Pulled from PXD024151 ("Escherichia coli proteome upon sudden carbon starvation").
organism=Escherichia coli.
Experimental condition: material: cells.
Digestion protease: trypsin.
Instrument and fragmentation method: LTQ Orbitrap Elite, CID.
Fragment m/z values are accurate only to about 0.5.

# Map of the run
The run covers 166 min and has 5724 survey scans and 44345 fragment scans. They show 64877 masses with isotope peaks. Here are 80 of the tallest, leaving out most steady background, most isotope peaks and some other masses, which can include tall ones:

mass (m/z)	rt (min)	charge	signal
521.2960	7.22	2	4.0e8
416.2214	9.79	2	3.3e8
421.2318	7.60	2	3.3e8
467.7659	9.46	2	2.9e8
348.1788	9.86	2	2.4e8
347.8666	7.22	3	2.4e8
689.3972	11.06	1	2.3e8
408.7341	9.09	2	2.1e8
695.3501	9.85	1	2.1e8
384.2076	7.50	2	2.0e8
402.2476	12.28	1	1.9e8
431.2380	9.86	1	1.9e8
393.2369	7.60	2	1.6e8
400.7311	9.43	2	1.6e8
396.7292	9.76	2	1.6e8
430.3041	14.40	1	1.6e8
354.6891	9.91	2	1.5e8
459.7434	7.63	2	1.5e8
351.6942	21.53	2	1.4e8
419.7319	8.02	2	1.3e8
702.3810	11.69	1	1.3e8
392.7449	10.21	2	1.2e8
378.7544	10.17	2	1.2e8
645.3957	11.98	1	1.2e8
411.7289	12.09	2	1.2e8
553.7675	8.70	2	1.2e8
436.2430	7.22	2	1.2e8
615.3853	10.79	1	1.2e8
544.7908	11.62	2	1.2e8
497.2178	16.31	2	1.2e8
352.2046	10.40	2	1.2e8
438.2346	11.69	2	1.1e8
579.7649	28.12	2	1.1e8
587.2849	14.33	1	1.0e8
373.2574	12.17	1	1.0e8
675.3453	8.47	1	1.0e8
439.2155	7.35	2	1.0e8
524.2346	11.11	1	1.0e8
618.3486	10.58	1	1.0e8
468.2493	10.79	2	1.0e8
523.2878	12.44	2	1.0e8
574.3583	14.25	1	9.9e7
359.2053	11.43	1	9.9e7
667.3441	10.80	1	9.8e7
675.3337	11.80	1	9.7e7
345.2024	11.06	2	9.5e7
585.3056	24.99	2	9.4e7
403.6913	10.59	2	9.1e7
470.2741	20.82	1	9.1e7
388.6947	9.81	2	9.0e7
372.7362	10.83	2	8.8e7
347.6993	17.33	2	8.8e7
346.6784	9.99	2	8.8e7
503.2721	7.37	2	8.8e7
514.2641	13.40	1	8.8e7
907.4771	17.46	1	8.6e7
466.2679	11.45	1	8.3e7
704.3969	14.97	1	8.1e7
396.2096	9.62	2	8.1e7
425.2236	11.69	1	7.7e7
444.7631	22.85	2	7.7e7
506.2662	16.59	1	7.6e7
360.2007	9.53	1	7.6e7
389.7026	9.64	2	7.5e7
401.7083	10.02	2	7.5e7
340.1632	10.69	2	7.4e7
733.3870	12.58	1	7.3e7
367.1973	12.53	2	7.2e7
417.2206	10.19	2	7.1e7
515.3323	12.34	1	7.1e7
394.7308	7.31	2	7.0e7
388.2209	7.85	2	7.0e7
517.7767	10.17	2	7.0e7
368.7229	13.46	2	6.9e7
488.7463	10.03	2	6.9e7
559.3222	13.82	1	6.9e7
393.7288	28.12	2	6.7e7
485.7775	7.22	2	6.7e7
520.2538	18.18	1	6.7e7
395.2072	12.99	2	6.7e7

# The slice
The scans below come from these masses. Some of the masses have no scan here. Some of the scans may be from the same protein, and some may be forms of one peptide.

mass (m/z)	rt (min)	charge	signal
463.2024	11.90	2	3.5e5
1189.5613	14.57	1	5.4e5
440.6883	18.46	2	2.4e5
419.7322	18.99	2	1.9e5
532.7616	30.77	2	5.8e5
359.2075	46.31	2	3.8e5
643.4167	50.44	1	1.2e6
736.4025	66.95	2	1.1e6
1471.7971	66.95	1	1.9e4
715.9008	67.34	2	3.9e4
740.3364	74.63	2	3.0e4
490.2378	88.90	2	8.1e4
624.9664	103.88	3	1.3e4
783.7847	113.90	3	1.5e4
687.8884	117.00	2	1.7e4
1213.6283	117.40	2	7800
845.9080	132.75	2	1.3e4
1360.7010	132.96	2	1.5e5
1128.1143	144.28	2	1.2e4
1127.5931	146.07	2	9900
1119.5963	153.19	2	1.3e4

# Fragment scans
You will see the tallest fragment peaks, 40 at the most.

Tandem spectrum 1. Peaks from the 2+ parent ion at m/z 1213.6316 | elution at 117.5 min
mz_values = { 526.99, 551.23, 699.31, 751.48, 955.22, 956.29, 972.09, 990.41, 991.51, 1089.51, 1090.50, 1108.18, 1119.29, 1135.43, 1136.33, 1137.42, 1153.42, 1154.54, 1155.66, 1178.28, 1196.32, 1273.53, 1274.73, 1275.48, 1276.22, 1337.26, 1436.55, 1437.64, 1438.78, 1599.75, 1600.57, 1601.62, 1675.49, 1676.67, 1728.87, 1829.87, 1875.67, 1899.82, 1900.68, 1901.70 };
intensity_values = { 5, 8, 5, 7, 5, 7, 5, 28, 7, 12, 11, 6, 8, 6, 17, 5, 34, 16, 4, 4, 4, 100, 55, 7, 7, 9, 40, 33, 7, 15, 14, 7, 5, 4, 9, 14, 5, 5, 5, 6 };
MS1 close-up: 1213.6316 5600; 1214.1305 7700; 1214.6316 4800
Best hit: NVNQAATQYYPSPQITVYLQK
Probability: 0.90
Source protein: Cell division protein FtsX (ftsX, P0AC30)
Assigned peaks:
m/z 1273.53: y11
m/z 1436.55: y12
m/z 1153.42: b10
m/z 1437.64: y12 iso1
m/z 990.41: b9
m/z 1136.33: b10-NH3
m/z 1154.54: b10 iso1
m/z 1599.75: y13
m/z 1600.57: y13 iso1
m/z 1089.51: y9
m/z 551.23: y4
m/z 751.48: y6
m/z 991.51: b9 iso1
m/z 1135.43: b10-H2O
m/z 1137.42: b10-NH3 iso1
m/z 1875.67: b17
m/z 699.31: b7
m/z 1899.82: y16
m/z 1900.68: y16 iso1

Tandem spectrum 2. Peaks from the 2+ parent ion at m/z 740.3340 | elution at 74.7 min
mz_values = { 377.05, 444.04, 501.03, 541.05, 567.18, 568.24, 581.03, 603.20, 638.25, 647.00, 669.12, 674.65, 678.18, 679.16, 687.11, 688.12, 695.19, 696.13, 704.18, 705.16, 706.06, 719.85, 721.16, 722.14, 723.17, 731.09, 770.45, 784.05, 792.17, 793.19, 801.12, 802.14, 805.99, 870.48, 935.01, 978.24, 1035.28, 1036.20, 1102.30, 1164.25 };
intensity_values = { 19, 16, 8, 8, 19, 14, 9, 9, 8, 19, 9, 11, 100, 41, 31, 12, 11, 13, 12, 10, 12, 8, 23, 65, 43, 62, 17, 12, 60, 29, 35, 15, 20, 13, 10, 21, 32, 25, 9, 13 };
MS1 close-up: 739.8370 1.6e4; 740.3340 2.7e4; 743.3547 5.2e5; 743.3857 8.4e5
Best hit: unknown

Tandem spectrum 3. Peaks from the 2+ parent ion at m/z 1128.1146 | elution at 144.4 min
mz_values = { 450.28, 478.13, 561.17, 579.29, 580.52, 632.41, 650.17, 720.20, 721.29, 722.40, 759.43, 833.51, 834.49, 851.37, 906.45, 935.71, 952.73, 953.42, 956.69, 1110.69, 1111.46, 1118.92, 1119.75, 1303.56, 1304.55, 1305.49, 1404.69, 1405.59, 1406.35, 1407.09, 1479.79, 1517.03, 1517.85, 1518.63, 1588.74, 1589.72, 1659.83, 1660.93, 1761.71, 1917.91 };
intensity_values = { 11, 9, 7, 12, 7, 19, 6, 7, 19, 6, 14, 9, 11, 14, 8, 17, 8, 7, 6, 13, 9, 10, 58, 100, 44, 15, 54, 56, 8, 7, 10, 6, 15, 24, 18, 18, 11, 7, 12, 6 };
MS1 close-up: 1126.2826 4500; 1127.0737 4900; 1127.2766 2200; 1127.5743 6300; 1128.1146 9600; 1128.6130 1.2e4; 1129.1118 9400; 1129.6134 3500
Best hit: QPIGVTAAITPWNFPAAMITR
Probability: 0.90
Source protein: Succinate-semialdehyde dehydrogenase [NADP(+)] GabD (gabD, P25526)
Assigned peaks:
m/z 1303.56: y11
m/z 1405.59: y12 iso1
m/z 1404.69: y12
m/z 1304.55: y11 iso1
m/z 721.29: b8-NH3
m/z 1588.74: y14
m/z 1589.72: y14 iso1
m/z 1517.85: y13
m/z 759.43: y7
m/z 851.37: b9
m/z 579.29: b6-NH3
m/z 1659.83: y15
m/z 834.49: b9-NH3
m/z 1118.92: p-H2O(2+)
m/z 1479.79: b14-NH3
m/z 478.13: b5-NH3
m/z 833.51: b9-H2O
m/z 952.73: b10
m/z 906.45: y8
m/z 720.20: b8-H2O
m/z 1660.93: y15 iso1
m/z 722.40: b8-NH3 iso1
m/z 650.17: b7-NH3

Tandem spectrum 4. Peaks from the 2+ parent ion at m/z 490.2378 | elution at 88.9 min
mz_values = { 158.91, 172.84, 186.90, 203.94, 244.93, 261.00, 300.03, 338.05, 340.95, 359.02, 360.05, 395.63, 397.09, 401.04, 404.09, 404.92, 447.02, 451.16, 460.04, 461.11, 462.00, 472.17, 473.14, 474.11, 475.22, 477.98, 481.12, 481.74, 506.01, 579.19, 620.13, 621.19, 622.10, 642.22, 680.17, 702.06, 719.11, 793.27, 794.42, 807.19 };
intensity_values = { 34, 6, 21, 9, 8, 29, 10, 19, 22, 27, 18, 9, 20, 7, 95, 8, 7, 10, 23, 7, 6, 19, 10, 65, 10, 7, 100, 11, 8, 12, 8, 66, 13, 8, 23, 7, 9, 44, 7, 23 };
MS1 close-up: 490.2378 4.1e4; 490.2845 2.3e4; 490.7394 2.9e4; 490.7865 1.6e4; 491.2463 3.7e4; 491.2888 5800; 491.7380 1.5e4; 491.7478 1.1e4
Best hit: GDWFNVGGK
Probability: 0.99
Source protein: Bifunctional polyhydroxybutyrate synthase / ABC transporter periplasmic binding protein (ydcS, P76108)
Assigned peaks:
m/z 481.12: p-H2O(2+)
m/z 404.09: y7(2+)
m/z 621.19: y6
m/z 474.11: y5
m/z 158.91: imm W
m/z 261.00: y3
m/z 359.02: b3
m/z 807.19: y7
m/z 340.95: b3-H2O
m/z 186.90: y2-NH3
m/z 360.05: y4
m/z 622.10: y6 iso1
m/z 475.22: y5 iso1
m/z 719.11: b6
m/z 203.94: y2
m/z 506.01: b4
m/z 620.13: b5
m/z 477.98: a4
m/z 702.06: b6-NH3
m/z 172.84: b2

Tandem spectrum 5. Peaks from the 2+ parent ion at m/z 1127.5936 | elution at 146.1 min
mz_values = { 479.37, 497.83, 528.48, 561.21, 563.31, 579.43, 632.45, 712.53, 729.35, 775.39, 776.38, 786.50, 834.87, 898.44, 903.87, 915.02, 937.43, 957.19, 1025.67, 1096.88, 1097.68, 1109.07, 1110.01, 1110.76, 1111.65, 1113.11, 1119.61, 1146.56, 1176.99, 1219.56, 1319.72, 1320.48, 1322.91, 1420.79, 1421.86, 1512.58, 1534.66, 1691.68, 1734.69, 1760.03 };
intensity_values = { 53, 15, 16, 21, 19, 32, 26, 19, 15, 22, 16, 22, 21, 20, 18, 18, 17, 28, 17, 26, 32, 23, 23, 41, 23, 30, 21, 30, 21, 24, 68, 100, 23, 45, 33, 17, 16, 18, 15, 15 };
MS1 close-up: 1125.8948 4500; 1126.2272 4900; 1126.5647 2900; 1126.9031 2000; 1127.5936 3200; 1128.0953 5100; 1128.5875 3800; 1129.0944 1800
Best hit: (pyro)-QPIGVTAAITPWNFPAAM(ox)ITR
Probability: 0.60
Next best: something else (0.40)
Source protein: Succinate-semialdehyde dehydrogenase [NADP(+)] GabD (gabD, P25526), if the peptide is right
Assigned peaks:
m/z 1319.72: y11
m/z 1420.79: y12
m/z 1421.86: y12 iso1
m/z 579.43: b6
m/z 632.45: b7-H2O
m/z 775.39: y7
m/z 1760.03: y16-NH3

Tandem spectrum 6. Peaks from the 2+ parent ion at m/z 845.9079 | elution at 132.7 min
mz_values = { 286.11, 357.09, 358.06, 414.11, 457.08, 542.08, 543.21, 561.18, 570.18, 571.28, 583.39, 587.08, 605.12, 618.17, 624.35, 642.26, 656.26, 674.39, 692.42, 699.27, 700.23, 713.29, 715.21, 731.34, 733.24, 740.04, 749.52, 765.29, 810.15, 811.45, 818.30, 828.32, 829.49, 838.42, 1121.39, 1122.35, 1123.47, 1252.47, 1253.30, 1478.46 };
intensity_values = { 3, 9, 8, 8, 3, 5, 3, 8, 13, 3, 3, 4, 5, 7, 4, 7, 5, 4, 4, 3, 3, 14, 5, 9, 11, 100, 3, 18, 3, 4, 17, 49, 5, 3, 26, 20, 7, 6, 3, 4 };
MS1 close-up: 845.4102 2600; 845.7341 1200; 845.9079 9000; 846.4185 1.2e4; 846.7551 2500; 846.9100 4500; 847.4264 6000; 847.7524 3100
Best hit: VLPEMPGEWIC(cam)TMK
Probability: 0.90
Source protein: Exodeoxyribonuclease 10 (exoX, P0AEK0)
Assigned peaks:
m/z 740.04: y12(2+)
m/z 1121.39: y9
m/z 1122.35: y9 iso1
m/z 570.18: b5
m/z 561.18: y9(2+)
m/z 1252.47: y10
m/z 542.08: a5
m/z 1478.46: y12
m/z 571.28: b5 iso1
m/z 1253.30: y10 iso1
m/z 838.42: y6

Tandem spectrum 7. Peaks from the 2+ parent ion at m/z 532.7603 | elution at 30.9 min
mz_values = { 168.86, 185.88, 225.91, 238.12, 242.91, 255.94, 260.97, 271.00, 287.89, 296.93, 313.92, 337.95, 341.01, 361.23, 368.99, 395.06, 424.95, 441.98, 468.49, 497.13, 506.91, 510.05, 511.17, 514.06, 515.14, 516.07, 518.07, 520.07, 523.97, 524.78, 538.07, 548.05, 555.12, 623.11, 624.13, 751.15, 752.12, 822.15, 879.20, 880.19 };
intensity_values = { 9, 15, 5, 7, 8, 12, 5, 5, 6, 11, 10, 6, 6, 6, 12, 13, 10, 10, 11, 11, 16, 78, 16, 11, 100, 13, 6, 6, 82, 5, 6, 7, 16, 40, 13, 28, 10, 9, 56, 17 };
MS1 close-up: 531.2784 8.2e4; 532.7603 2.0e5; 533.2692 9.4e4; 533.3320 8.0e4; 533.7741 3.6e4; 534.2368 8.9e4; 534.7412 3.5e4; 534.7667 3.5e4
Best hit: no confident match

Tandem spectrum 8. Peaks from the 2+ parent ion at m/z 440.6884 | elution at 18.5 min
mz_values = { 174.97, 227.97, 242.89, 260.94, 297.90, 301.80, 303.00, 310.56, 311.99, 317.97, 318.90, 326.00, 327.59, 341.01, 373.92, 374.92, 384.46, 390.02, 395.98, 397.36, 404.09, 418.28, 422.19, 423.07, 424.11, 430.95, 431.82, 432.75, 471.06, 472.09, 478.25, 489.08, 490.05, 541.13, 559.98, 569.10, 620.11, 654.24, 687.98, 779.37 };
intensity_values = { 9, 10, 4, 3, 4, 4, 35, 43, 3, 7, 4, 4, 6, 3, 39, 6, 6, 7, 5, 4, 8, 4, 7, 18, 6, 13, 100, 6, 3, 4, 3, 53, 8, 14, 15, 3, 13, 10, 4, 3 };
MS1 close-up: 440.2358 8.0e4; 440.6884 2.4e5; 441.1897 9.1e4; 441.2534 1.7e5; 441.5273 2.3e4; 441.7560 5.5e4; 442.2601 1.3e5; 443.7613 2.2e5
Best hit: EMMGEQR
Probability: 0.99
Source protein: Trifunctional NAD biosynthesis/regulator protein NadR (nadR, P27278)
Assigned peaks:
m/z 431.82: p-H2O(2+)
m/z 489.08: y4
m/z 310.56: y5(2+)
m/z 373.92: b3-H2O
m/z 303.00: y2
m/z 559.98: b5-H2O
m/z 620.11: y5
m/z 430.95: b4-H2O
m/z 174.97: y1
m/z 490.05: y4 iso1
m/z 242.89: b2-H2O
m/z 472.09: y4-NH3
m/z 260.94: b2
m/z 471.06: y4-H2O

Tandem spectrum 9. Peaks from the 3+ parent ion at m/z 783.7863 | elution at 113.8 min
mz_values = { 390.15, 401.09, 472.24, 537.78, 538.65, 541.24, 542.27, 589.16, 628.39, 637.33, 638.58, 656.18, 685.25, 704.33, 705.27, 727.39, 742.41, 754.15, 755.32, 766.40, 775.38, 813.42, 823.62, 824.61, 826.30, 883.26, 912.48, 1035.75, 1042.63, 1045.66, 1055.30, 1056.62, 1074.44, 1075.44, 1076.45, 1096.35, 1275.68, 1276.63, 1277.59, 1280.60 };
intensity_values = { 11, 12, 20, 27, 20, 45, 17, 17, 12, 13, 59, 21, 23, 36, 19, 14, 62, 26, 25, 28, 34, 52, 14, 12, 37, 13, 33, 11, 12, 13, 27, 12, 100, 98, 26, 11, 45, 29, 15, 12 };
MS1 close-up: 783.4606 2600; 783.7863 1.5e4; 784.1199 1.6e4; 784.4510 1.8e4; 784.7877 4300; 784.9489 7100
Best hit: AGIPLALNKLNAVPTTAYPTPAR
Probability: 0.60
Next best: something else (0.40)
Source protein: dTDP-4-dehydrorhamnose reductase (rfbD, P37760), if the peptide is right
Assigned peaks:
m/z 1074.44: y10
m/z 638.58: b13(2+)
m/z 541.24: y5
m/z 1275.68: b13
m/z 704.33: y6
m/z 775.38: y7
m/z 1276.63: b13 iso1
m/z 537.78: y10(2+)
m/z 705.27: y6 iso1
m/z 589.16: b12(2+)
m/z 542.27: y5 iso1
m/z 727.39: y14-H2O(2+)
m/z 823.62: b17(2+)
m/z 1045.66: y20-H2O(2+)

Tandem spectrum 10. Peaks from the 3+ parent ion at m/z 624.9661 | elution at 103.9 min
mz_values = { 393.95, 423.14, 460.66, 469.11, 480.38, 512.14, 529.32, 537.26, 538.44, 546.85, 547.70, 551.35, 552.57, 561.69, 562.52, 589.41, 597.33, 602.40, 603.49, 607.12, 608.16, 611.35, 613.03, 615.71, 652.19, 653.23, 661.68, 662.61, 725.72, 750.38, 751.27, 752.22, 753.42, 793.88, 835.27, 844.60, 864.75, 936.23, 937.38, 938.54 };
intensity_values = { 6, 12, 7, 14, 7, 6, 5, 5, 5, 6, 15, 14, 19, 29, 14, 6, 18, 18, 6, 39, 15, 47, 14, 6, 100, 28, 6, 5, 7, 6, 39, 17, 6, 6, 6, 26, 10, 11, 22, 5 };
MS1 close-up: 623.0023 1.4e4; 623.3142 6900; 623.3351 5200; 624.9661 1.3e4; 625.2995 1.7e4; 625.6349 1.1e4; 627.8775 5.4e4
Best hit: GQTDKQYDWVTQFEK
Probability: 0.99
Source protein: Bifunctional polyhydroxybutyrate synthase / ABC transporter periplasmic binding protein (ydcS, P76108)
Assigned peaks:
m/z 652.19: y5
m/z 611.35: b10(2+)
m/z 751.27: y6
m/z 561.69: b9(2+)
m/z 653.23: y5 iso1
m/z 844.60: y13(2+)
m/z 937.38: y7
m/z 552.57: b9-H2O(2+)
m/z 602.40: b10-H2O(2+)
m/z 752.22: y6 iso1
m/z 469.11: y7(2+) or b8(2+)
m/z 423.14: y3
m/z 936.23: b8
m/z 725.72: b12(2+)
m/z 793.88: y12(2+)
m/z 512.14: b5-H2O
m/z 835.27: y13-H2O(2+)
m/z 661.68: b11(2+)
m/z 938.54: y7 iso1

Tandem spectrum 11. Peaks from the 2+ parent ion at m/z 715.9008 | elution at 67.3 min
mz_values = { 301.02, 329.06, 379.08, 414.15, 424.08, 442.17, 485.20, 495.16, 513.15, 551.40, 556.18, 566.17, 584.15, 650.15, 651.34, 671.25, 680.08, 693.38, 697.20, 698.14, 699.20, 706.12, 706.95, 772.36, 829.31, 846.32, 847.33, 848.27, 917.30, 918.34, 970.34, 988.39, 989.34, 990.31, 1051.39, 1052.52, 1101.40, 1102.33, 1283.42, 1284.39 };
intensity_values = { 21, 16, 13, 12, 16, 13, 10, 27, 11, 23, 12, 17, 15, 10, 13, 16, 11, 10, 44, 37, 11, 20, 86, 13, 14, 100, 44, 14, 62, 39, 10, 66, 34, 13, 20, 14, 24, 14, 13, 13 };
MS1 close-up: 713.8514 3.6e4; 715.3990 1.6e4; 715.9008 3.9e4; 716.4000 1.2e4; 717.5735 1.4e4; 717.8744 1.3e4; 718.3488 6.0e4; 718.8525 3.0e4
Best hit: TGGILAAPVRDTMK with an M+1 precursor
Probability: 0.99
Source protein: 2-C-methyl-D-erythritol 4-phosphate cytidylyltransferase (ispD, Q8X7Y4)
Assigned peaks:
m/z 846.32: y7
m/z 988.39: y9
m/z 917.30: y8
m/z 847.33: y7 iso1
m/z 918.34: y8 iso1
m/z 989.34: y9 iso1
m/z 495.16: b6-H2O
m/z 1101.40: y10
m/z 551.40: y10(2+)
m/z 301.02: a4
m/z 1051.39: b11
m/z 706.12: p-H2O(2+)
m/z 566.17: b7-H2O
m/z 329.06: b4
m/z 424.08: b5-H2O
m/z 584.15: b7
m/z 1052.52: b11 iso1
m/z 829.31: y7-NH3
m/z 1102.33: y10 iso1
m/z 442.17: b5
m/z 1284.39: b13 iso1
m/z 1283.42: b13
m/z 379.08: y3
m/z 556.18: a7
m/z 414.15: a5
m/z 513.15: b6
m/z 485.20: a6
m/z 650.15: y5
m/z 970.34: y9-H2O

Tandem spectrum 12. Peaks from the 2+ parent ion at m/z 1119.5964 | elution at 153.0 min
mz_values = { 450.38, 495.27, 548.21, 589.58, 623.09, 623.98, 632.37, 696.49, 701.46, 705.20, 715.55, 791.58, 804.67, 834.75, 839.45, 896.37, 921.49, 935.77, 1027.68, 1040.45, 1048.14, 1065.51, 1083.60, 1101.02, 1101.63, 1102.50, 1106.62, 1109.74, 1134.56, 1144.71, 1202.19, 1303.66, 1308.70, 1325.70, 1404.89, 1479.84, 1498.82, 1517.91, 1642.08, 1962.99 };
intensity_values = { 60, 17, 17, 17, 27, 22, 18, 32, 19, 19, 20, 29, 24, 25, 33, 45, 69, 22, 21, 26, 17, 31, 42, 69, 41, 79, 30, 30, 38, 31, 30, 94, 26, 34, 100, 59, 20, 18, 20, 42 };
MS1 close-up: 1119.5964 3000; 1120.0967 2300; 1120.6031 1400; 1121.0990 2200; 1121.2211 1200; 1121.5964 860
Against scan 3, this peptide measures about 17.04 Da lighter. The peaks in common include that scan's y11, y12 and y13. Shifted by that mass: scan 3's b9 to 834.75, b10 to 935.77.
Best hit: (pyro)-QPIGVTAAITPWNFPAAMITR
Probability: 0.90
Source protein: Succinate-semialdehyde dehydrogenase [NADP(+)] GabD (gabD, P25526)
Assigned peaks:
m/z 1404.89: y12
m/z 1303.66: y11
m/z 450.38: a5
m/z 1479.84: b14
m/z 1962.99: b19
m/z 834.75: b9
m/z 935.77: b10
m/z 1517.91: y13
m/z 632.37: b7-H2O

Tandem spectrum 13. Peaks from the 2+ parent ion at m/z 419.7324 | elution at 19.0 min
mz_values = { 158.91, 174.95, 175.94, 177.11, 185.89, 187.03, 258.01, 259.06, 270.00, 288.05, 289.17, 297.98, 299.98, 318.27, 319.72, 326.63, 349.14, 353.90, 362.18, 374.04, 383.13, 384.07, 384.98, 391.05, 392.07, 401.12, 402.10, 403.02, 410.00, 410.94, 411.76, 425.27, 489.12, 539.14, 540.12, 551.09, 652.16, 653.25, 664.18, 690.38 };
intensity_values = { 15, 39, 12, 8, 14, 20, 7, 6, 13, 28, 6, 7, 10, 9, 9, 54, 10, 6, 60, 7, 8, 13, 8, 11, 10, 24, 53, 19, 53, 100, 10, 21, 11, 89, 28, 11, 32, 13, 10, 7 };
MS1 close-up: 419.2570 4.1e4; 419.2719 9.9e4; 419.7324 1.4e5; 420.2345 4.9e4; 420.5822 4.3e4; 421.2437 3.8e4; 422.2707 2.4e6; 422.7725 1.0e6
Best hit: DAINHIR
Probability: 0.99
Source protein: Cell division protein FtsX (ftsX, P0AC30)
Assigned peaks:
m/z 410.94: p-H2O(2+)
m/z 539.14: y4
m/z 362.18: y6(2+)
m/z 326.63: y5(2+)
m/z 174.95: y1
m/z 652.16: y5
m/z 540.12: y4 iso1
m/z 288.05: y2
m/z 187.03: b2
m/z 158.91: a2
m/z 653.25: y5 iso1
m/z 270.00: y2-H2O or y4(2+)
m/z 551.09: b5
m/z 664.18: b6
m/z 299.98: b3

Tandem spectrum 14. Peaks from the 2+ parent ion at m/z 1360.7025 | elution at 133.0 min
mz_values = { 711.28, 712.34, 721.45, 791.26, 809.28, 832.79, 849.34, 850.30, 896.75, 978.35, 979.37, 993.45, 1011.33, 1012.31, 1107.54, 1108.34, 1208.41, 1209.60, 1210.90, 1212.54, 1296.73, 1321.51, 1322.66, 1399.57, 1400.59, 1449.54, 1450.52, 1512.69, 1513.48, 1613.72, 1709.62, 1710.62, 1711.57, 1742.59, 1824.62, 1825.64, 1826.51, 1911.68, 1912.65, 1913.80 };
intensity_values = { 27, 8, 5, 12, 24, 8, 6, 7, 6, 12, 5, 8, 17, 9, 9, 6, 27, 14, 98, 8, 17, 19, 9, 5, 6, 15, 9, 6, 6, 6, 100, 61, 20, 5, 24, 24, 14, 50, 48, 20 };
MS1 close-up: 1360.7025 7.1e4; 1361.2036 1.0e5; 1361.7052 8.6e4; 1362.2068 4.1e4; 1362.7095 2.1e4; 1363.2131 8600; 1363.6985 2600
Best hit: ATQPQLGISDPYQLTEEQYQAVLK
Probability: 0.99
Source protein: Bifunctional polyhydroxybutyrate synthase / ABC transporter periplasmic binding protein (ydcS, P76108)
Assigned peaks:
m/z 1709.62: y14
m/z 1210.90: y21(2+)
m/z 1710.62: y14 iso1
m/z 1911.68: y16
m/z 1912.65: y16 iso1
m/z 1208.41: y10
m/z 1824.62: y15
m/z 1825.64: y15 iso1
m/z 809.28: b8
m/z 1321.51: y11
m/z 1011.33: b10
m/z 1449.54: y12
m/z 1209.60: y10 iso1
m/z 978.35: y8
m/z 791.26: b8-H2O
m/z 1450.52: y12 iso1
m/z 1322.66: y11 iso1
m/z 1012.31: b10 iso1
m/z 1107.54: y9
m/z 993.45: b10-H2O
m/z 1108.34: b11
m/z 849.34: y7
m/z 1512.69: b14
m/z 1613.72: b15
m/z 1399.57: b13
m/z 979.37: y8 iso1
m/z 1742.59: b16

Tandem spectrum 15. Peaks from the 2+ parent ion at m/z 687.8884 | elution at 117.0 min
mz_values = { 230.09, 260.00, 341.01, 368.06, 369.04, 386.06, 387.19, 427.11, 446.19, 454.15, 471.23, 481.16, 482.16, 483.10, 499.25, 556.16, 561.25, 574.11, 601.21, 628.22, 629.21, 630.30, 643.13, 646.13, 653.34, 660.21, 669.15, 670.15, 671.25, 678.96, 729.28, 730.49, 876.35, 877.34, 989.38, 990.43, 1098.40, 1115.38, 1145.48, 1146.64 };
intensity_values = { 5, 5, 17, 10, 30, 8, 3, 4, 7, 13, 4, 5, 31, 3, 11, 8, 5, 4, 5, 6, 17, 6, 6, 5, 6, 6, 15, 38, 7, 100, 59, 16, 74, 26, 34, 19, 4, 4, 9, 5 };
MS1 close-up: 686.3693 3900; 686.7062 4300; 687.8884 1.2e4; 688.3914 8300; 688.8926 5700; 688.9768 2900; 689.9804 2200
Best hit: QTGVIFPADSVKL
Probability: 0.99
Source protein: Uncharacterized oxidoreductase YgjR (ygjR, P42599)
Assigned peaks:
m/z 678.96: p-H2O(2+)
m/z 876.35: y8
m/z 729.28: y7
m/z 989.38: y9
m/z 482.16: b5-NH3
m/z 369.04: b4-NH3
m/z 877.34: y8 iso1
m/z 990.43: y9 iso1
m/z 629.21: b6-NH3
m/z 341.01: y3-H2O
m/z 499.25: b5
m/z 368.06: b4-H2O
m/z 1145.48: y11
m/z 386.06: b4
m/z 446.19: y4
m/z 630.30: b6-NH3 iso1
m/z 628.22: b6-H2O
m/z 260.00: y2
m/z 481.16: b5-H2O
m/z 230.09: b2
m/z 1146.64: y11 iso1
m/z 561.25: y5
m/z 646.13: b6
m/z 1115.38: b11
m/z 1098.40: b11-NH3
m/z 471.23: a5
m/z 483.10: b5-NH3 iso1

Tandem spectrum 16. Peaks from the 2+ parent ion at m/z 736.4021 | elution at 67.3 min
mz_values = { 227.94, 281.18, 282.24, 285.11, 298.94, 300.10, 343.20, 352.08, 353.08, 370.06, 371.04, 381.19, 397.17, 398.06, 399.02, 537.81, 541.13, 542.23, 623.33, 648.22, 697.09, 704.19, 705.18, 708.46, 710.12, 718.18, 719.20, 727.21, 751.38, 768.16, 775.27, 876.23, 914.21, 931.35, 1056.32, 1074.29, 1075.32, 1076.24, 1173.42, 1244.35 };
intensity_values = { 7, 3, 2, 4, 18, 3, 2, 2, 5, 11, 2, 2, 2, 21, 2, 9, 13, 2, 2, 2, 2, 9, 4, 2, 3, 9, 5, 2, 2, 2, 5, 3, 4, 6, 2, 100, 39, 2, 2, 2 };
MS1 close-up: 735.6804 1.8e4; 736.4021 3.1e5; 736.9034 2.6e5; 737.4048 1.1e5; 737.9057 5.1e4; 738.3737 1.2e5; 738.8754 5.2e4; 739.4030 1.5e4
Best hit: LNAVPTTAYPTPAR
Probability: 0.99
Source protein: dTDP-4-dehydrorhamnose reductase (rfbD, P37760)
Assigned peaks:
m/z 1074.29: y10
m/z 1075.32: y10 iso1
m/z 398.06: b4
m/z 298.94: b3
m/z 541.13: y5
m/z 370.06: a4
m/z 704.19: y6
m/z 537.81: y10(2+)
m/z 931.35: b9
m/z 775.27: y7
m/z 705.18: y6 iso1
m/z 914.21: b9-NH3
m/z 876.23: y8
m/z 768.16: b8
m/z 1173.42: y11
m/z 542.23: y5 iso1
m/z 343.20: y3
m/z 727.21: p-H2O(2+)
m/z 399.02: b4 iso1

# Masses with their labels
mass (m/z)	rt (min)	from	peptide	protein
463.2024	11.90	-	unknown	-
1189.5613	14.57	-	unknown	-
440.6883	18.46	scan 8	EMMGEQR	nadR
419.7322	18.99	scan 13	DAINHIR	ftsX
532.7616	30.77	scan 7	unknown	-
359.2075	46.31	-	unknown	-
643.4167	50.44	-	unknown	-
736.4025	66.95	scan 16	LNAVPTTAYPTPAR	rfbD
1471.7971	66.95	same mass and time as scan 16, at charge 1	LNAVPTTAYPTPAR	rfbD
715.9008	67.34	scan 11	TGGILAAPVRDTMK with an M+1 precursor	ispD
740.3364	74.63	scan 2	unknown	-
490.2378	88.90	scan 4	GDWFNVGGK	ydcS
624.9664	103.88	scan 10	GQTDKQYDWVTQFEK	ydcS
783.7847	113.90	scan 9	AGIPLALNKLNAVPTTAYPTPAR (uncertain)	rfbD, if the peptide is right
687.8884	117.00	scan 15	QTGVIFPADSVKL	ygjR
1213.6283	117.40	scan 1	NVNQAATQYYPSPQITVYLQK	ftsX
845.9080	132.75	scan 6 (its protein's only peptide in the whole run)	VLPEMPGEWIC(cam)TMK	exoX (rests on one peptide)
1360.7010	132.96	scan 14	ATQPQLGISDPYQLTEEQYQAVLK	ydcS
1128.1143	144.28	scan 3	QPIGVTAAITPWNFPAAMITR	gabD
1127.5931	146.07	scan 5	(pyro)-QPIGVTAAITPWNFPAAM(ox)ITR (uncertain)	gabD, if the peptide is right
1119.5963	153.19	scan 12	(pyro)-QPIGVTAAITPWNFPAAMITR	gabD

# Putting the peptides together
- Scans 1 and 13: 2 peptides of Cell division protein FtsX (ftsX, P0AC30). These scans cover residues 5-11 and 97-117 of its 352 residues.
- Scans 4, 10 and 14: 3 peptides of Bifunctional polyhydroxybutyrate synthase / ABC transporter periplasmic binding protein (ydcS, P76108). These scans cover residues 48-62, 128-136 and 200-223 of its 381 residues.